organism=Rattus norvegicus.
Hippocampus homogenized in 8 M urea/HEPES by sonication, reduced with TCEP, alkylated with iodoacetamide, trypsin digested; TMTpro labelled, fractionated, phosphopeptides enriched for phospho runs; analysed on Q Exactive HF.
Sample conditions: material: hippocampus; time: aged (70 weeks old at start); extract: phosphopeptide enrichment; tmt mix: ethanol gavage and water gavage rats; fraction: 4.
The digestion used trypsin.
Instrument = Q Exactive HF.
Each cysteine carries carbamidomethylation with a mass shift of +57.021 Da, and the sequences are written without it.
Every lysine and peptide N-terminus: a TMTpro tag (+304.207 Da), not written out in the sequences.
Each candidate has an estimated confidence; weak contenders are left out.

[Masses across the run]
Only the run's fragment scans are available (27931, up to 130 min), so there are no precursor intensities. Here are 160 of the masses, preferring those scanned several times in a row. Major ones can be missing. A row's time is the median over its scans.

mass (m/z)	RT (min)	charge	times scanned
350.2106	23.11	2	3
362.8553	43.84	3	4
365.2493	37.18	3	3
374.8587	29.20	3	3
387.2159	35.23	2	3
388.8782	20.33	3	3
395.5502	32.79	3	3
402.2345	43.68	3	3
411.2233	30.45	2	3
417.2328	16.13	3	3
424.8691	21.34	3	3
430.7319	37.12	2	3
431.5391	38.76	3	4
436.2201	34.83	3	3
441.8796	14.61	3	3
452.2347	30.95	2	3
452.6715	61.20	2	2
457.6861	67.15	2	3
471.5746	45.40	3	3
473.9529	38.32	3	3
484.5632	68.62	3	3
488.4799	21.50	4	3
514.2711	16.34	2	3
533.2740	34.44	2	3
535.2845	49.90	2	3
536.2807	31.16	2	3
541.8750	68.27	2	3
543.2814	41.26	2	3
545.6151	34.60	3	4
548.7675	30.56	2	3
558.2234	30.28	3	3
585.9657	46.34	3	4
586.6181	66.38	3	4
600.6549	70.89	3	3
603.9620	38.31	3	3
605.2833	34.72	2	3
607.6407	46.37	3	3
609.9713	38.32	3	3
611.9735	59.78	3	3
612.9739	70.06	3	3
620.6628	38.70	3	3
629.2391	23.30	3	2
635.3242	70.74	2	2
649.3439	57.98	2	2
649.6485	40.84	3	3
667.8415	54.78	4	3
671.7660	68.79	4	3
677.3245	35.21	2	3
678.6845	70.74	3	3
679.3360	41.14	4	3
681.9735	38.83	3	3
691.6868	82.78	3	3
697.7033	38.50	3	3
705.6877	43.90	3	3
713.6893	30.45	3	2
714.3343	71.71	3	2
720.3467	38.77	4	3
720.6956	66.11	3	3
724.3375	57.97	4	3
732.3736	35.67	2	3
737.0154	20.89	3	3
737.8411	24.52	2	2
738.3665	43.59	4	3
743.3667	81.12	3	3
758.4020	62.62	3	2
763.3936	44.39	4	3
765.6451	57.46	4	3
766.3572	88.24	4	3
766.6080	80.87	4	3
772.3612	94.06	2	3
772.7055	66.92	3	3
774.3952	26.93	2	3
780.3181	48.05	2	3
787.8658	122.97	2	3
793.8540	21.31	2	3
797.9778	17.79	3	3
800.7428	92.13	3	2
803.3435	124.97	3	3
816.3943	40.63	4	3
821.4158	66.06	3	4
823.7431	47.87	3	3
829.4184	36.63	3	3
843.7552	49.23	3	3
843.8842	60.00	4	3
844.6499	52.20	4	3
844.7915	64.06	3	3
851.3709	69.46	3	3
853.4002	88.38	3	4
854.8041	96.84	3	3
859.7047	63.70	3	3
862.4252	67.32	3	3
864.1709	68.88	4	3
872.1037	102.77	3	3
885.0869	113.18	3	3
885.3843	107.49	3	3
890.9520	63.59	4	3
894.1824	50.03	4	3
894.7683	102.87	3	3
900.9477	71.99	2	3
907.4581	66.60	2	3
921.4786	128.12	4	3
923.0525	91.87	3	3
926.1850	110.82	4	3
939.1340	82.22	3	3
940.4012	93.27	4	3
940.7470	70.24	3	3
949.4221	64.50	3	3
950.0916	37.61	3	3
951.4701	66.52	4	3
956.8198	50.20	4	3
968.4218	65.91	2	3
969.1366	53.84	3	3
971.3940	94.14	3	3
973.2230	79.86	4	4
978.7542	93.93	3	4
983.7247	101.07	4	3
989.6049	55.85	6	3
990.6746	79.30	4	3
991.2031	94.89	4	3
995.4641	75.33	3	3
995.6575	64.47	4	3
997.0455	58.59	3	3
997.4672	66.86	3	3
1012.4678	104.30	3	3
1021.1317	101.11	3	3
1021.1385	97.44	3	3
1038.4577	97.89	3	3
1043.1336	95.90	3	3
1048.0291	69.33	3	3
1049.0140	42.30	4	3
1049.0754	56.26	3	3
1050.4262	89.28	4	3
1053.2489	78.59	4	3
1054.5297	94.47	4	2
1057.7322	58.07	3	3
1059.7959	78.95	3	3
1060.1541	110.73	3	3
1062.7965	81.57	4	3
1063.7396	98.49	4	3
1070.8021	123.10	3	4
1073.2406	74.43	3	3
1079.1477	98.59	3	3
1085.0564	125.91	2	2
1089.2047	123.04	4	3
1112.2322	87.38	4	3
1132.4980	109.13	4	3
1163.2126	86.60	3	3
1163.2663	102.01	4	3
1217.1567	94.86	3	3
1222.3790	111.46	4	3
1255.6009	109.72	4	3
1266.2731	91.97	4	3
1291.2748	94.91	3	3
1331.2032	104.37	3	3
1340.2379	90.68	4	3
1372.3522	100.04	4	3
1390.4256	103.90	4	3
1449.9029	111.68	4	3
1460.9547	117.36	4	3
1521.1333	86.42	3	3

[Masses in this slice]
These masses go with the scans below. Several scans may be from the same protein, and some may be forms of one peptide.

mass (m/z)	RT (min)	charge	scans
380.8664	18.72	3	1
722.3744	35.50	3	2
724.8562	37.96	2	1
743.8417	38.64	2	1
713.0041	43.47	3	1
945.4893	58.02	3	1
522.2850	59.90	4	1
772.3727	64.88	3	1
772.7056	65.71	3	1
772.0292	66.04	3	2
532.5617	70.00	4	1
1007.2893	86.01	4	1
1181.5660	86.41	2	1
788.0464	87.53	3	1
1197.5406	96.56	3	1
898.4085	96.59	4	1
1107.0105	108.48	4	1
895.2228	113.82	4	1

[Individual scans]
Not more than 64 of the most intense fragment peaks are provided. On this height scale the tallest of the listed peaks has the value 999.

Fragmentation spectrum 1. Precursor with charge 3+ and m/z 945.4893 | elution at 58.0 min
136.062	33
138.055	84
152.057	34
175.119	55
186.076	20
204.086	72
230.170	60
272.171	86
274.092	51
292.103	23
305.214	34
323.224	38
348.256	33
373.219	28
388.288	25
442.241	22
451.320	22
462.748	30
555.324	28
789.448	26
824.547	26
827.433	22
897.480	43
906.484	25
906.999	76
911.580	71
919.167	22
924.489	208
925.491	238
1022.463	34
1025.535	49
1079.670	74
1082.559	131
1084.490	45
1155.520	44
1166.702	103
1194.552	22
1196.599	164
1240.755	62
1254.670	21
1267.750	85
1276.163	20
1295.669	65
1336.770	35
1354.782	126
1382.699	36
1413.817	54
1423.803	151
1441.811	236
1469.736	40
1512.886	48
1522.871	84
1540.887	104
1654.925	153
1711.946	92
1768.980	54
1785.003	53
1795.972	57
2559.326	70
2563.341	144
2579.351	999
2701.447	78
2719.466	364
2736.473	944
Interpretation: SKSPASTSSVNGTPGSQLS(ph)TPR
Assignment confidence: fairly confident
Alternative assignments: SKSPASTSSVNGTPGSQLST(ph)PR [doubtful]; SKSPASTSSVNGTPGS(ph)QLSTPR [doubtful]
Positional isomers that this scan does not fully resolve.
What each peak is for the leading candidate: 175.119 y1, 272.171 y2, 305.214 intact tag, 373.219 y3, 442.241 y4-H3PO4, 462.748 y9-H3PO4++, 555.324 y5-H3PO4, 824.547 b2, 827.433 y8-H3PO4, 906.999 b13++, 911.580 b3, 924.489 y9-H3PO4, 925.491 y9-H3PO4 isotope, 1022.463 y9, 1025.535 y10-H3PO4, 1079.670 b5, 1082.559 y11-H3PO4, 1166.702 b6, 1196.599 y12-H3PO4, 1267.750 b7, 1295.669 y13-H3PO4, 1336.770 b8-H2O, 1354.782 b8, 1382.699 y14-H3PO4, 1413.817 a9, 1423.803 b9-H2O, 1441.811 b9, 1469.736 y15-H3PO4, 1512.886 a10, 1522.871 b10-H2O, 1540.887 b10, 1654.925 b11, 1711.946 b12, 1795.972 b13-NH3

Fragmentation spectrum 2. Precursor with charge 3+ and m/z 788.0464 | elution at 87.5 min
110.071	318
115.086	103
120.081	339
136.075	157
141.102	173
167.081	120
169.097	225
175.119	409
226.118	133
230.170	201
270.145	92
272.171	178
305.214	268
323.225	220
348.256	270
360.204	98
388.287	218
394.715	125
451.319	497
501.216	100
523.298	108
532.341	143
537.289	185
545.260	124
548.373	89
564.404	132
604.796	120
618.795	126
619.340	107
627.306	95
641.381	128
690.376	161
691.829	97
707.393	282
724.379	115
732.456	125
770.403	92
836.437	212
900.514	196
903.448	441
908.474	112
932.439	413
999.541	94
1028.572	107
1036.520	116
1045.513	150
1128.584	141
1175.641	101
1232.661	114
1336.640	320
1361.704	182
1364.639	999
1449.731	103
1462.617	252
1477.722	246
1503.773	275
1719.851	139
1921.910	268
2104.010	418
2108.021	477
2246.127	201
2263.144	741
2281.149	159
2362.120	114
Interpretation: REES(ph)DEGFQIPATITER
Assignment confidence: confident
Alternative assignments: n/a
What each peak is: 120.081 immonium F, 175.119 y1, 270.145 int PAT, 305.214 intact tag, 360.204 b3++, 394.715 b4-H3PO4++, 501.216 b5++, 545.260 b7-H3PO4++, 618.795 b8-H3PO4++, 619.340 y5, 690.376 y6, 770.403 y7-NH3, 900.514 y8, 903.448 b5-H3PO4, 1028.572 y9, 1045.513 b16-H3PO4++, 1175.641 y10, 1232.661 y11, 1361.704 y12, 1364.639 b9-H3PO4, 1462.617 b9, 1477.722 b10-H3PO4, 2362.120 prec

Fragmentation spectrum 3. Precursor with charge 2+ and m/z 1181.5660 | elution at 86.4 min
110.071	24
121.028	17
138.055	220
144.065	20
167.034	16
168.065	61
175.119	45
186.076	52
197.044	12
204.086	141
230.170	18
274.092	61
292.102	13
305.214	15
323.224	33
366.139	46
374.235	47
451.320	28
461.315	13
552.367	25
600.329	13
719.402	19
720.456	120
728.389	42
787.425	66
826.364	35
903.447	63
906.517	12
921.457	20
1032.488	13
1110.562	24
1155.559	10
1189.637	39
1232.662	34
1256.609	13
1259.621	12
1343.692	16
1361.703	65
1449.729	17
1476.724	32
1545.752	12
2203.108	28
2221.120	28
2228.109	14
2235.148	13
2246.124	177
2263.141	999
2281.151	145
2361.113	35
The same neutral mass as scan 2, in a different charge state. Recurring here: scan 2's y1, y11 and y12.
Interpretation: REES(ph)DEGFQIPATITER
Assignment confidence: fairly confident
Alternative assignments: n/a
What each peak is: 175.119 y1, 305.214 intact tag, 461.315 b1, 719.402 b3, 787.425 y7, 903.447 b5-H3PO4, 1032.488 b6-H3PO4, 1232.662 y11, 1343.692 y12-H2O, 1361.703 y12, 1476.724 y13, 1545.752 y14-H3PO4

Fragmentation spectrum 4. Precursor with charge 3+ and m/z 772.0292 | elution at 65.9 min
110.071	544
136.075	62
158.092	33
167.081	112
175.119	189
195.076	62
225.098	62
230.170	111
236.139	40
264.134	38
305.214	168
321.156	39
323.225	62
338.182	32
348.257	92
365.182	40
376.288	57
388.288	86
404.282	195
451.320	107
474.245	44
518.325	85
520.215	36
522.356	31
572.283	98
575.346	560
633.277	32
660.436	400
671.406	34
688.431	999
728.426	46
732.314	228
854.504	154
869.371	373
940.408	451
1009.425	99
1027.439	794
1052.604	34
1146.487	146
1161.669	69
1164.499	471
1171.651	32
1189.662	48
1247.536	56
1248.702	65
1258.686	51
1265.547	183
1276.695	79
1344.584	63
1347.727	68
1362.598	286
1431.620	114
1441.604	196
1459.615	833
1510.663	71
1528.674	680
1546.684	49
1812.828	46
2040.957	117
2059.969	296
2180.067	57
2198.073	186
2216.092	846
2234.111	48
Interpretation: VNGLPS(ph)PTHSAHCSFYR
Assignment confidence: confident
Alternative assignments: n/a
What each peak is: 110.071 immonium H, 136.075 immonium Y, 158.092 y1-NH3, 175.119 y1, 225.098 int HS, 305.214 intact tag, 321.156 y2-NH3, 338.182 y2, 376.288 a1, 404.282 b1, 518.325 b2, 572.283 y4, 575.346 b3, 633.277 y10++, 660.436 a4, 671.406 b4-NH3, 688.431 b4, 732.314 y5, 854.504 b6-H3PO4, 869.371 y6, 940.408 y7, 1009.425 y8-H2O, 1027.439 y8, 1052.604 b8-H3PO4, 1146.487 y9-H2O, 1164.499 y9, 1189.662 b9-H3PO4, 1247.536 y10-H2O, 1265.547 y10, 1276.695 b10-H3PO4, 1344.584 y11-H2O, 1347.727 b11-H3PO4, 1362.598 y11, 1431.620 y12-H3PO4, 1528.674 y13-H3PO4

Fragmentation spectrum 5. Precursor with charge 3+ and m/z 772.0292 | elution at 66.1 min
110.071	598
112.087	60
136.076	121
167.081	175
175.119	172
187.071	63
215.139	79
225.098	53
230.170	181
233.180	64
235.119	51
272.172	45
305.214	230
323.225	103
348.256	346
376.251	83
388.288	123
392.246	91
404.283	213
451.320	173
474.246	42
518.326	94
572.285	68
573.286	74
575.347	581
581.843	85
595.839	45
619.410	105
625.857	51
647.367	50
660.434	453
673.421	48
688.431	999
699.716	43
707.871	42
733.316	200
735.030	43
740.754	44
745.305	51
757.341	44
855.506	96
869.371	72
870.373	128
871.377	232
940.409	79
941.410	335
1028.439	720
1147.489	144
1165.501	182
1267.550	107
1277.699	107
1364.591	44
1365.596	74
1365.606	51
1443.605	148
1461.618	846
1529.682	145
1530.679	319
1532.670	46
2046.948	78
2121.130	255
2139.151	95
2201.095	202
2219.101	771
Same precursor as scan 4 and at about the same time. A modification may sit on another residue here, which would move the fragments between the two sites. Shared peaks include scan 4's b1, b2, b3, b4, y1, y4, y6 and y7.
Interpretation: VNGLPSPTHS(ph)AHCSFYR
Assignment confidence: tentative
Alternative assignments: VNGLPS(ph)PTHSAHCSFYR [doubtful]; VNGLPSPT(ph)HSAHCSFYR [doubtful]
Positional isomers that this scan does not fully resolve.
What each peak is for the leading candidate: 110.071 immonium H, 112.087 immonium R-NH3, 136.076 immonium Y, 175.119 y1, 305.214 intact tag, 404.283 b1, 518.326 b2, 572.285 y4, 575.347 b3, 660.434 a4, 688.431 b4, 869.371 y6, 870.373 y14++, 940.409 y7

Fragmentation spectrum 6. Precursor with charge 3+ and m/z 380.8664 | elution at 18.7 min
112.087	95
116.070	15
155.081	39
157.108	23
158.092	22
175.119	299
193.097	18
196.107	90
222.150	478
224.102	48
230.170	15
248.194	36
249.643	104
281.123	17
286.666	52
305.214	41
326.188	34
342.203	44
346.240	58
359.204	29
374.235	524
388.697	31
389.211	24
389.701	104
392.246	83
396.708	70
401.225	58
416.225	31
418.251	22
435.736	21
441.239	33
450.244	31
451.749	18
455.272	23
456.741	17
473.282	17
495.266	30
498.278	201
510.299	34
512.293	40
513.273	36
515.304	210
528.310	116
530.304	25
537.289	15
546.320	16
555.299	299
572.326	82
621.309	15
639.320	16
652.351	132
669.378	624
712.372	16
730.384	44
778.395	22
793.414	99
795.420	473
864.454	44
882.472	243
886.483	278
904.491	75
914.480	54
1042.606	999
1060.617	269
Interpretation: S(ph)PGPSRR
Assignment confidence: confident
Alternative assignments: n/a
What each peak is: 112.087 immonium R-NH3, 157.108 y1-H2O, 158.092 y1-NH3, 175.119 y1, 249.643 y4-NH3++, 286.666 y5++, 305.214 intact tag, 326.188 y6-H2O++, 401.225 y3-NH3, 418.251 y3, 495.266 int PGPSR, 498.278 y4-NH3, 515.304 y4, 528.310 b3-H3PO4, 555.299 y5-NH3, 572.326 y5, 652.351 y6-NH3, 669.378 y6

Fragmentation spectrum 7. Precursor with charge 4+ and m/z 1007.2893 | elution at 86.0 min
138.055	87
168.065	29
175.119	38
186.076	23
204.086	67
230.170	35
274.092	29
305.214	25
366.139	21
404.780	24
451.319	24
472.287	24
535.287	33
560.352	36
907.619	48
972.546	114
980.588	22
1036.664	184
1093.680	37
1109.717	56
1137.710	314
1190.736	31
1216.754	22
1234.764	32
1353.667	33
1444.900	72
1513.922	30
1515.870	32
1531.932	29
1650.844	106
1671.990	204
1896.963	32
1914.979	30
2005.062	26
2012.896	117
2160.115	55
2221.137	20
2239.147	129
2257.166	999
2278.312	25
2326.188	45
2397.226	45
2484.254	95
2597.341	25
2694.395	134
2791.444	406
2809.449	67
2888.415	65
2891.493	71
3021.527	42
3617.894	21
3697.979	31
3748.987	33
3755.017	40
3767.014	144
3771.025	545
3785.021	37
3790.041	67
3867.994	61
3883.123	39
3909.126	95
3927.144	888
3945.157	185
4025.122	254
Interpretation: AKVETPPLSAS(ph)PPQQRPPGPGTGDSAQTLPSLR
Assignment confidence: fairly confident
Alternative assignments: n/a
What each peak is: 175.119 y1, 305.214 intact tag, 404.780 b2++, 472.287 y4, 535.287 y10-H2O++, 560.352 b5-H2O++, 907.619 b3, 972.546 y9, 1036.664 b4, 1109.717 a5, 1137.710 b5, 1216.754 b6-H2O, 1234.764 b6, 1444.900 b8, 1513.922 b9-H2O, 1531.932 b9, 1650.844 y17, 1671.990 b11-H3PO4, 2160.115 y21, 2239.147 y22-H2O, 2257.166 y22, 2278.312 b16-H3PO4, 2326.188 y23-H3PO4, 2397.226 y24-H3PO4, 2484.254 y25-H3PO4, 2597.341 y26-H3PO4, 2694.395 y27-H3PO4, 2791.444 y28-H3PO4, 3021.527 y30-H3PO4

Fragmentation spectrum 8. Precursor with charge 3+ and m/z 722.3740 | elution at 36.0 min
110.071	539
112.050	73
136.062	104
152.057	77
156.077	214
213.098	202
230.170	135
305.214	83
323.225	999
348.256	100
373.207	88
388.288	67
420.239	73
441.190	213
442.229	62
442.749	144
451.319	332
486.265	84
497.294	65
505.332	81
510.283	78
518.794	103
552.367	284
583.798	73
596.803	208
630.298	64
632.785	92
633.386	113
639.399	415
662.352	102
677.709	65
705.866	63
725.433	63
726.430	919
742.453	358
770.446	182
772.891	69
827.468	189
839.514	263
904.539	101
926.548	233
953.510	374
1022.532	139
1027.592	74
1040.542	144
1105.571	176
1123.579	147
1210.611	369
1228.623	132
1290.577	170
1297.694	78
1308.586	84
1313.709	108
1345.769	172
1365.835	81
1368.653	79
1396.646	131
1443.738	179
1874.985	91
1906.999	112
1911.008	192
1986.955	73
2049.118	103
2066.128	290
Interpretation: ISQHGGSS(ph)TSLSSTK
Assignment confidence: fairly confident
Alternative assignments: ISQHGGS(ph)STSLSSTK [doubtful]
Positional isomers that this scan does not fully resolve.
What each peak is for the leading candidate: 110.071 immonium H, 305.214 intact tag, 442.749 b6++, 451.319 y1, 486.265 b7++, 505.332 b2, 552.367 y2, 633.386 b3, 639.399 y3, 726.430 y4, 742.453 a4, 770.446 b4, 827.468 b5, 839.514 y5, 926.548 y6, 953.510 b7-H2O, 1027.592 y7, 1040.542 b8-H3PO4, 1228.623 b10-H3PO4, 1297.694 y11-H3PO4, 1308.586 b10-H2O

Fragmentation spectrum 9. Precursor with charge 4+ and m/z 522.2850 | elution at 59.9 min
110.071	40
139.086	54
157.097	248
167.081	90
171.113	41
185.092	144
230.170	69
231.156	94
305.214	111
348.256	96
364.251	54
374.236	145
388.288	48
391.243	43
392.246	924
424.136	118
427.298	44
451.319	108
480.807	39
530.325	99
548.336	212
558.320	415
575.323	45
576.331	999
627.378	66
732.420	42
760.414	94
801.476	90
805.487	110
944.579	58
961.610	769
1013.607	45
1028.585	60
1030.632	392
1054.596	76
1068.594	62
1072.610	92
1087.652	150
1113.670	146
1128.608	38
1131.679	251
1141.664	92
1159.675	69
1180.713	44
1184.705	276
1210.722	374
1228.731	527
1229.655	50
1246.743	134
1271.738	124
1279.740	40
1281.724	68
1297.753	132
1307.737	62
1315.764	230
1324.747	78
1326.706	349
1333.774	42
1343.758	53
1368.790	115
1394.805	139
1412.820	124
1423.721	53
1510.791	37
Interpretation: SPSPSPTS(ph)PGSLRK
Assignment confidence: fairly confident
Alternative assignments: n/a
What each peak is: 157.097 int PS-CO, 167.081 int PS-H2O, 185.092 int PS, 305.214 intact tag, 364.251 a1, 392.246 b1, 451.319 y1, 548.336 a3, 558.320 b3-H2O, 576.331 b3, 732.420 a5, 760.414 b5, 944.579 y6-NH3, 961.610 y6, 1030.632 y7-H3PO4, 1128.608 y7, 1131.679 y8-H3PO4, 1228.731 y9-H3PO4, 1229.655 y8, 1315.764 y10-H3PO4, 1326.706 y9, 1412.820 y11-H3PO4, 1510.791 y11

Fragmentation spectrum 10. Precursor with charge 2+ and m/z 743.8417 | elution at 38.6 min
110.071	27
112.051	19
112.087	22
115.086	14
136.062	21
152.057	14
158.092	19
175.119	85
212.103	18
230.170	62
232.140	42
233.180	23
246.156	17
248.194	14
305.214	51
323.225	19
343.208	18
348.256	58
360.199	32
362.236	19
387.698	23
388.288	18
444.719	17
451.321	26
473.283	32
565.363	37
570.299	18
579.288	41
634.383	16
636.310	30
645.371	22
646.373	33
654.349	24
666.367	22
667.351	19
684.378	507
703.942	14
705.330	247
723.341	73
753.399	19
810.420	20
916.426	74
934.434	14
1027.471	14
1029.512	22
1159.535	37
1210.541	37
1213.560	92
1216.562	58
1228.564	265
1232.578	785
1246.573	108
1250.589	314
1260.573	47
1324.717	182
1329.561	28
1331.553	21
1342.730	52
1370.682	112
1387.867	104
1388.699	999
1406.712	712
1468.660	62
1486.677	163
Interpretation: GGCGS(ph)PNLQGR
Assignment confidence: confident
Alternative assignments: n/a
What each peak is: 112.087 immonium R-NH3, 158.092 y1-NH3, 175.119 y1, 232.140 y2, 305.214 intact tag, 360.199 y3, 362.236 b1, 473.283 y4, 570.299 y5-NH3, 579.288 b3, 636.310 b4, 667.351 y6-NH3, 684.378 y6, 705.330 b5-H3PO4, 753.399 y7-H3PO4, 810.420 y8-H3PO4, 916.426 b7-H3PO4, 1027.471 y10-H3PO4, 1029.512 b8-H3PO4, 1486.677 prec

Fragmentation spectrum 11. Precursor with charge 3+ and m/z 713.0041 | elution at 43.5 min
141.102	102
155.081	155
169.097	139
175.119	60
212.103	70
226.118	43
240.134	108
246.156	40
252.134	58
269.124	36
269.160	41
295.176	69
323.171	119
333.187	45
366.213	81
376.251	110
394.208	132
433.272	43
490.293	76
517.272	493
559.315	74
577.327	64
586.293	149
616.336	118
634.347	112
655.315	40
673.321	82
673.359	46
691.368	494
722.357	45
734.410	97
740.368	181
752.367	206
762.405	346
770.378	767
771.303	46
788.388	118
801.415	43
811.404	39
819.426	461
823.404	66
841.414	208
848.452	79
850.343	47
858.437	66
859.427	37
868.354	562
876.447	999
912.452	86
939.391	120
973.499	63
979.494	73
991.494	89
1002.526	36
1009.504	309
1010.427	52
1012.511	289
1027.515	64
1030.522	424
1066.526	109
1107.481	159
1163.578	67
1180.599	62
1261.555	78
Interpretation: AGGSGGAGGPGPAAPSS(ph)PSSAR
Assignment confidence: confident
Alternative assignments: n/a
What each peak is: 141.102 int PA-CO, 155.081 int GP, 169.097 int PA, 175.119 y1, 212.103 int GGP, 226.118 int GPA, 240.134 int PAA, 246.156 y2, 252.134 int PGP, 269.124 int GGPG, 323.171 int PGPA, 333.187 y3, 376.251 b1, 394.208 int PGPAA, 433.272 b2, 490.293 b3, 517.272 y5, 559.315 b4-H2O, 577.327 b4, 586.293 y6-H3PO4, 616.336 b5-H2O, 634.347 b5, 673.321 y7-H3PO4, 673.359 b6-H2O, 691.368 b6, 734.410 a7, 762.405 b7, 770.378 y8-H3PO4, 771.303 y7, 801.415 b8-H2O, 819.426 b8, 841.414 y9-H3PO4, 848.452 a9, 850.343 y8-H2O, 858.437 b9-H2O, 868.354 y8, 876.447 b9, 912.452 y10-H3PO4, 939.391 y9, 973.499 b10, 1002.526 a11, 1009.504 y11-H3PO4, 1010.427 y10, 1012.511 b11-H2O, 1030.522 b11, 1066.526 y12-H3PO4, 1107.481 y11, 1163.578 y13-H3PO4, 1180.599 b13-H2O, 1261.555 y13

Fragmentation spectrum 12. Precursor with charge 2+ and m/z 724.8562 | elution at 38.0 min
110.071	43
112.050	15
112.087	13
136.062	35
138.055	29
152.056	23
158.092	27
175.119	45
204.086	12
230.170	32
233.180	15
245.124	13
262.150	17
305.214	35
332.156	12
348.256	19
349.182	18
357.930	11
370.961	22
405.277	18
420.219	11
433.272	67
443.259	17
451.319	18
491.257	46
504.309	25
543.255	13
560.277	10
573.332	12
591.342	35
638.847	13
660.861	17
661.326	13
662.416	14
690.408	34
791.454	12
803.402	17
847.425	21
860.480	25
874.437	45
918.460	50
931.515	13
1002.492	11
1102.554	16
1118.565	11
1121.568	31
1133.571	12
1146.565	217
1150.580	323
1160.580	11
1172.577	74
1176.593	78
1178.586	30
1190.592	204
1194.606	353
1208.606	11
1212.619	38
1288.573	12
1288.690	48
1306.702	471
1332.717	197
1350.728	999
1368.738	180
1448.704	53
Interpretation: QASVTS(ph)AASSR
Assignment confidence: fairly confident
Alternative assignments: n/a
What each peak is: 112.087 immonium R-NH3, 158.092 y1-NH3, 175.119 y1, 245.124 y2-NH3, 262.150 y2, 305.214 intact tag, 332.156 y3-NH3, 349.182 y3, 405.277 a1, 420.219 y4, 433.272 b1, 491.257 y5, 504.309 b2, 560.277 y6-H3PO4, 573.332 b3-H2O, 591.342 b3, 661.326 y7-H3PO4, 662.416 a4, 690.408 b4, 791.454 b5, 847.425 y9-H3PO4, 860.480 b6-H3PO4, 918.460 y10-H3PO4, 931.515 b7-H3PO4, 1448.704 prec

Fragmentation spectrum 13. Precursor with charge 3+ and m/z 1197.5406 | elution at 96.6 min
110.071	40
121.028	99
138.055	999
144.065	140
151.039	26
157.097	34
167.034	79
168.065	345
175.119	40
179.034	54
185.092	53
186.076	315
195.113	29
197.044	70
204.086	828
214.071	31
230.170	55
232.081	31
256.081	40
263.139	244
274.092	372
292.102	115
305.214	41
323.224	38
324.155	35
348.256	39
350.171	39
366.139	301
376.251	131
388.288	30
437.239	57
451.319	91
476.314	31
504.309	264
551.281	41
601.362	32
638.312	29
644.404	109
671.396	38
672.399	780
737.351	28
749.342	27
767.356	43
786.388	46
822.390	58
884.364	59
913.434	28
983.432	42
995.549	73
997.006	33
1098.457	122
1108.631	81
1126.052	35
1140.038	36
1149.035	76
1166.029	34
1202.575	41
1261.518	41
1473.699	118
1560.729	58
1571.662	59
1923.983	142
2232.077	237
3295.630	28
Interpretation: AQPAPPELNSESEDYSPSSSETVRS(ph)PNSPF
Assignment confidence: leaning
Alternative assignments: AQPAPPELNSESEDYSPSSSETVRSPNS(ph)PF [doubtful]
Positional isomers that this scan does not fully resolve.
What each peak is for the leading candidate: 263.139 y2, 305.214 intact tag, 324.155 int PPE, 348.256 a1, 350.171 y3, 376.251 b1, 437.239 int PPEL, 476.314 a2, 504.309 b2, 551.281 int PPELN, 601.362 b3, 638.312 int PPELNS, 644.404 a4, 672.399 b4, 737.351 y14-H3PO4++, 786.388 y7-H3PO4, 884.364 y7, 983.432 y8, 995.549 b7, 1108.631 b8, 1202.575 y11-H3PO4, 1473.699 y14-H3PO4, 1560.729 y15-H3PO4, 1571.662 y14

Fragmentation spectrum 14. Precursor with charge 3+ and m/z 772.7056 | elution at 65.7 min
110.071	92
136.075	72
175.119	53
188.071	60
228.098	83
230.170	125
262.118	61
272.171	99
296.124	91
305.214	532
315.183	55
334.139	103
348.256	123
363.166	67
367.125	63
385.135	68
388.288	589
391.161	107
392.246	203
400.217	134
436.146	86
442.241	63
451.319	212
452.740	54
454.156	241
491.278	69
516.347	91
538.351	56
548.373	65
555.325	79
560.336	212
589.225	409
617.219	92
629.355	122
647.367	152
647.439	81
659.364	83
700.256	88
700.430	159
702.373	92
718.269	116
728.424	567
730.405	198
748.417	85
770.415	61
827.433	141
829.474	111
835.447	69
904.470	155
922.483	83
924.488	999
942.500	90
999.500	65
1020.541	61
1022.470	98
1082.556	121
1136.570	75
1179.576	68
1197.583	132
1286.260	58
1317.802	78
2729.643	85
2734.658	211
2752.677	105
Against scan 1, this peptide measures about 518.35 Da lighter. Recurring here: that scan's y1, y2 and y9. Shifted by that mass: that scan's b11 to 1136.570 (b9 here).
Interpretation: SPASTSSVN(deam)GTPGS(ph)QLSTPR
Assignment confidence: fairly confident
Alternative assignments: n/a
What each peak is: 175.119 y1, 272.171 y2, 305.214 intact tag, 392.246 b1, 442.241 y4-H2O, 555.325 y5-H2O, 560.336 b3, 629.355 b4-H2O, 647.367 b4, 730.405 b5-H2O, 748.417 b5, 770.415 y7-H3PO4, 827.433 y8-H3PO4, 835.447 b6, 904.470 b7-H2O, 922.483 b7, 924.488 y9-H3PO4, 1022.470 y9, 1082.556 y11-H3PO4, 1136.570 b9, 1197.583 y12-H3PO4

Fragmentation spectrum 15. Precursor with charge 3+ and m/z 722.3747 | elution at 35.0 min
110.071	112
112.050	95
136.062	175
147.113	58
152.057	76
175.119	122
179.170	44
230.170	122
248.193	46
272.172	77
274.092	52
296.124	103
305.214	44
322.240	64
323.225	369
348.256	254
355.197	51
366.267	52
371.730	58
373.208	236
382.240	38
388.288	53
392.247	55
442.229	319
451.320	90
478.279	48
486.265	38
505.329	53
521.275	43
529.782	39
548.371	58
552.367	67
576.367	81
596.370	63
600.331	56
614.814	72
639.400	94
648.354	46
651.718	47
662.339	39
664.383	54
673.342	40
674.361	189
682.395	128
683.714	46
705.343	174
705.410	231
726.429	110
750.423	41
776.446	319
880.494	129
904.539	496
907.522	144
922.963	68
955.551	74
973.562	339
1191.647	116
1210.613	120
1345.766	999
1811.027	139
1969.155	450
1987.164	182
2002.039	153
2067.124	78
The same precursor as scan 8. A modification may sit on another residue here, which would move the fragments between the two sites. The peaks in common include that scan's b2, b7++, y1, y2, y3 and y4.
Interpretation: ISQHGGSSTS(ph)LSSTK
Assignment confidence: tentative
Alternative assignments: ISQHGGSST(ph)SLSSTK [doubtful]
Positional isomers that this scan does not fully resolve.
What each peak is for the leading candidate: 110.071 immonium H, 305.214 intact tag, 451.320 y1, 486.265 b7++, 505.329 b2, 529.782 b8++, 552.367 y2, 614.814 b10-H3PO4++, 639.400 y3, 726.429 y4

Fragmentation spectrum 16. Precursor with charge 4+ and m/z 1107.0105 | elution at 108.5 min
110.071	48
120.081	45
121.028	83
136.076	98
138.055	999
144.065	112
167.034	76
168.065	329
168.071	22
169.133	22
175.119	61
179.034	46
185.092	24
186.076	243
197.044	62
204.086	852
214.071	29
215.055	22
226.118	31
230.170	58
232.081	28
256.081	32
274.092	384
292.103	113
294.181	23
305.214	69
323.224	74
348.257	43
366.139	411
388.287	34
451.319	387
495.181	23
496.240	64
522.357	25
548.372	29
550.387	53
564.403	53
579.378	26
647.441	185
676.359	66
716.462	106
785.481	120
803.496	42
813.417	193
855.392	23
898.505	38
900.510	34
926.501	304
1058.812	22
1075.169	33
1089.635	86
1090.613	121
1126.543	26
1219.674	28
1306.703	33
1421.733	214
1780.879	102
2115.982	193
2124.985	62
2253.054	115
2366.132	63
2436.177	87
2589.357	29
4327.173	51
Interpretation: AQGDHLPPVSDPFDNNNQIAYVDQSDS(ph)VDSS(ph)PVK selected as M+1
Assignment confidence: doubtful
Alternative assignments: AQGDHLPPVSDPFDNNNQIAYVDQS(ph)DSVDSS(ph)PVK selected as M+1 [doubtful]; AQGDHLPPVSDPFDNNNQIAY(ph)VDQSDSVDSS(ph)PVK selected as M+1 [doubtful]
Positional isomers that this scan does not fully resolve.
What each peak is for the leading candidate: 110.071 immonium H, 120.081 immonium F, 136.076 immonium Y, 294.181 int PPV, 305.214 intact tag, 348.257 a1, 451.319 y1, 496.240 int PPVSD, 550.387 y2, 647.441 y3, 676.359 b4, 716.462 y4-H3PO4, 803.496 y5-H3PO4, 813.417 b5, 898.505 a6, 926.501 b6, 1219.674 b9, 1306.703 b10, 1421.733 b11, 1780.879 b14

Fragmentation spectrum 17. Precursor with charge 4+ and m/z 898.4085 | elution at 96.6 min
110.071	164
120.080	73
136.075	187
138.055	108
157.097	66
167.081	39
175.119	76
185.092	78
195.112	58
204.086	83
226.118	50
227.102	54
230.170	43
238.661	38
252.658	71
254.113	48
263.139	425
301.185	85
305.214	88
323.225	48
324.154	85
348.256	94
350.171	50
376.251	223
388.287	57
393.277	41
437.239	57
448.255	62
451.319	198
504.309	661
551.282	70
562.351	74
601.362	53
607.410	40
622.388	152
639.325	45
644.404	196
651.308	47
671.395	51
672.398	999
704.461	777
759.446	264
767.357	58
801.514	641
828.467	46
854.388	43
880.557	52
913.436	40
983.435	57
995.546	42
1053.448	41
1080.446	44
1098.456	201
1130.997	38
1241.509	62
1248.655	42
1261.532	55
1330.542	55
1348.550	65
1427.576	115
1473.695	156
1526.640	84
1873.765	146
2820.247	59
Interpretation: AQPAPPELNSESEDYSPSSSETVRS(ph)PNSPF
Assignment confidence: leaning
Alternative assignments: AQPAPPELNSESEDYSPSSSETVRSPNS(ph)PF [doubtful]
Positional isomers that this scan does not fully resolve.
What each peak is for the leading candidate: 120.080 immonium F, 136.075 immonium Y, 263.139 y2, 305.214 intact tag, 324.154 int PPE, 348.256 a1, 350.171 y3, 376.251 b1, 437.239 int PPEL, 504.309 b2, 551.282 int PPELN, 601.362 b3, 644.404 a4, 672.398 b4, 983.435 y8, 995.546 b7, 1473.695 y14-H3PO4

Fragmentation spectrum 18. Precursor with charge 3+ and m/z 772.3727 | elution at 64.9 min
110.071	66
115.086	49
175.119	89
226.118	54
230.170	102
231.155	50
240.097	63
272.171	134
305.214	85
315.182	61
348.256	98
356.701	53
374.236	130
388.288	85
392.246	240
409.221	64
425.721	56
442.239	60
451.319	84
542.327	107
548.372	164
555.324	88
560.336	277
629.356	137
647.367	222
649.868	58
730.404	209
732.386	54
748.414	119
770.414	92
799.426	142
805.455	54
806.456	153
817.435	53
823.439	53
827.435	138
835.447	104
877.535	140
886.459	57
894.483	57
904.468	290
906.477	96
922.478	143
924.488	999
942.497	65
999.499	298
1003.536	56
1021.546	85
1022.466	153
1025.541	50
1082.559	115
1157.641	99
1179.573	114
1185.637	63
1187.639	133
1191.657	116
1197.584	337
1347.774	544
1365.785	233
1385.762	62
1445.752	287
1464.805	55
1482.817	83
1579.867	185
Compared with scan 14, this peptide measures about 1.00 Da lighter. Shared peaks include that scan's b3, b4, b5, b6, b7, y1, y2 and y9.
Interpretation: SPASTSSVNGTPGSQLST(ph)PR
Assignment confidence: tentative
Alternative assignments: SPASTSSVNGTPGSQLS(ph)TPR [doubtful]
Positional isomers that this scan does not fully resolve.
What each peak is for the leading candidate: 175.119 y1, 272.171 y2, 305.214 intact tag, 392.246 b1, 442.239 y4-H3PO4, 542.327 b3-H2O, 555.324 y5-H3PO4, 560.336 b3, 629.356 b4-H2O, 647.367 b4, 730.404 b5-H2O, 748.414 b5, 770.414 y7-H3PO4, 817.435 b6-H2O, 827.435 y8-H3PO4, 835.447 b6, 894.483 a7, 904.468 b7-H2O, 922.478 b7, 924.488 y9-H3PO4, 1003.536 b8-H2O, 1021.546 b8, 1022.466 y9, 1025.541 y10-H3PO4, 1082.559 y11-H3PO4

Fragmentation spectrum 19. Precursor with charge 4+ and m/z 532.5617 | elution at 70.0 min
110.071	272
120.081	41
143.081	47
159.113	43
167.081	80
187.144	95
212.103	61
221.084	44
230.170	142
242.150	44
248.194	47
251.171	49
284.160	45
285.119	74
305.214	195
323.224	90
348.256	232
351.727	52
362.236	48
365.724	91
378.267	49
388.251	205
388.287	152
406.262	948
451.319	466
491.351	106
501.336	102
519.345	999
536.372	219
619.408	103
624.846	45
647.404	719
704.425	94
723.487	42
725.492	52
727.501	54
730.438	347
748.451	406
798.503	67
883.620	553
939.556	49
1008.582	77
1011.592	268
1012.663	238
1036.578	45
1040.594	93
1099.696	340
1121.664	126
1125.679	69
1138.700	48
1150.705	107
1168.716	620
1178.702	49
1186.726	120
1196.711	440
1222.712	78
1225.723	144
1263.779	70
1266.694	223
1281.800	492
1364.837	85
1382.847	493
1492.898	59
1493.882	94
Interpretation: TLQTLS(ph)SEKK
Assignment confidence: leaning
Alternative assignments: TLQT(ph)LSSEKK [doubtful]; TLQTLSS(ph)EKK [doubtful]
Positional isomers that this scan does not fully resolve.
What each peak is for the leading candidate: 242.150 int LQ, 305.214 intact tag, 378.267 a1, 406.262 b1, 451.319 y1, 491.351 a2, 501.336 b2-H2O, 519.345 b2, 619.408 a3, 624.846 y5-H2O++, 647.404 b3, 730.438 b4-H2O, 748.451 b4, 883.620 y2, 1012.663 y3, 1099.696 y4, 1168.716 y5-H3PO4, 1266.694 y5, 1281.800 y6-H3PO4, 1382.847 y7-H3PO4

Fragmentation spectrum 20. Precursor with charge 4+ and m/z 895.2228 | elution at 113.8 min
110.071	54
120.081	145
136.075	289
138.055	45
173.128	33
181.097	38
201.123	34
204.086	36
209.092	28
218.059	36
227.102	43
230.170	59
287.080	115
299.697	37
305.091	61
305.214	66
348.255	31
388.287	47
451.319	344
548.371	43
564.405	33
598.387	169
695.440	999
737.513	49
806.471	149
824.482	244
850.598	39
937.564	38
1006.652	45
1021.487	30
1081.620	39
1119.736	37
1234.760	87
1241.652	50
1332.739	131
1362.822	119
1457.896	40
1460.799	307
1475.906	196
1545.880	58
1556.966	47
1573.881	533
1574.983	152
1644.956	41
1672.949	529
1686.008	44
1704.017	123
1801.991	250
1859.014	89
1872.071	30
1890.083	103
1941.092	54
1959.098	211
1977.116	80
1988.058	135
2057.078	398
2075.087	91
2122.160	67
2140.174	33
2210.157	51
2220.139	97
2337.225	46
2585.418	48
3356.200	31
Interpretation: KISS(ph)LDQLVEGESYVCGSIEPFK
Assignment confidence: tentative
Alternative assignments: KIS(ph)SLDQLVEGESYVCGSIEPFK [tentative]
Positional isomers that this scan does not fully resolve.
What each peak is for the leading candidate: 120.081 immonium F, 136.075 immonium Y, 173.128 int IS-CO, 201.123 int IS, 209.092 int EP-H2O, 218.059 int CG, 227.102 int EP, 287.080 int CGS-H2O, 299.697 y2++, 305.091 int CGS, 305.214 intact tag, 451.319 y1, 598.387 y2, 695.440 y3, 737.513 b1, 806.471 y4-H2O, 824.482 y4, 850.598 b2, 937.564 y5, 1006.652 b4-H3PO4, 1081.620 y7, 1119.736 b5-H3PO4, 1234.760 b6-H3PO4, 1241.652 y8, 1332.739 b6, 1362.822 b7-H3PO4, 1460.799 b7, 1475.906 b8-H3PO4, 1545.880 a8, 1573.881 b8, 1574.983 b9-H3PO4, 1644.956 a9, 1672.949 b9, 1704.017 b10-H3PO4, 1801.991 b10, 1859.014 b11, 1890.083 b12-H3PO4, 1977.116 b13-H3PO4, 1988.058 b12, 2057.078 b13-H2O, 2075.087 b13, 2140.174 b14-H3PO4, 2220.139 b14-H2O, 2337.225 b15

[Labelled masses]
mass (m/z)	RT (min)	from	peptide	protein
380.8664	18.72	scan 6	S(ph)PGPSRR	Dclk1
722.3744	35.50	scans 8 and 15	ISQHGGSS(ph)TSLSSTK (site uncertain)	Dclk1
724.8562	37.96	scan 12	QASVTS(ph)AASSR	Usp31
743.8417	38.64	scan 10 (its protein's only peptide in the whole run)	GGCGS(ph)PNLQGR	Prag1 (rests on one peptide)
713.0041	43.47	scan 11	AGGSGGAGGPGPAAPSS(ph)PSSAR	Usp31
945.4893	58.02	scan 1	SKSPASTSSVNGTPGSQLS(ph)TPR (site uncertain)	Dclk1
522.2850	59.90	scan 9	SPSPSPTS(ph)PGSLRK	Dclk1
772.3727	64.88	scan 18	SPASTSSVNGTPGSQLST(ph)PR (site uncertain)	Dclk1
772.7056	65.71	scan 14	SPASTSSVN(deam)GTPGS(ph)QLSTPR	Dclk1
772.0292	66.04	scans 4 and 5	VNGLPS(ph)PTHSAHCSFYR	Dclk1
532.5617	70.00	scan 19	TLQTLS(ph)SEKK (site uncertain)	Dclk1
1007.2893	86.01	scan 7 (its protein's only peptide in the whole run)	AKVETPPLSAS(ph)PPQQRPPGPGTGDSAQTLPSLR	Tsc22d4 (rests on one peptide)
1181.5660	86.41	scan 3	REES(ph)DEGFQIPATITER	Dclk1
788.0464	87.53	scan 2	REES(ph)DEGFQIPATITER	Dclk1
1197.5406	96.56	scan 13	AQPAPPELNSESEDYSPSSSETVRS(ph)PNSPF (site uncertain)	Dclk1
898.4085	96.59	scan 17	AQPAPPELNSESEDYSPSSSETVRS(ph)PNSPF (uncertain)	Dclk1, if the peptide is right
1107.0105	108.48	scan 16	AQGDHLPPVSDPFDNNNQIAYVDQSDS(ph)VDSS(ph)PVK selected as M+1 (only a guess)	Usp31, if the peptide is right
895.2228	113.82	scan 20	KISS(ph)LDQLVEGESYVCGSIEPFK (site uncertain)	Dclk1

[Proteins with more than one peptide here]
- Scans 1, 2, 3, 4, 5, 6, 8, 9, 13, 14, 15, 18, 19 and 20: 10 peptides of Serine/threonine-protein kinase DCLK1 (Dclk1, A0A8I5ZWQ8). These scans cover residues 27-43, 46-55, 116-138, 298-326, 330-343, 346-360, 389-405 and 727-756 of its 756 residues. Scan 17 may belong here too.
- Scans 11 and 12: 2 peptides of ubiquitinyl hydrolase 1 (Usp31, D3ZU27). These scans cover residues 35-56 and 794-804 of its 1349 residues. Scan 16 may belong here too.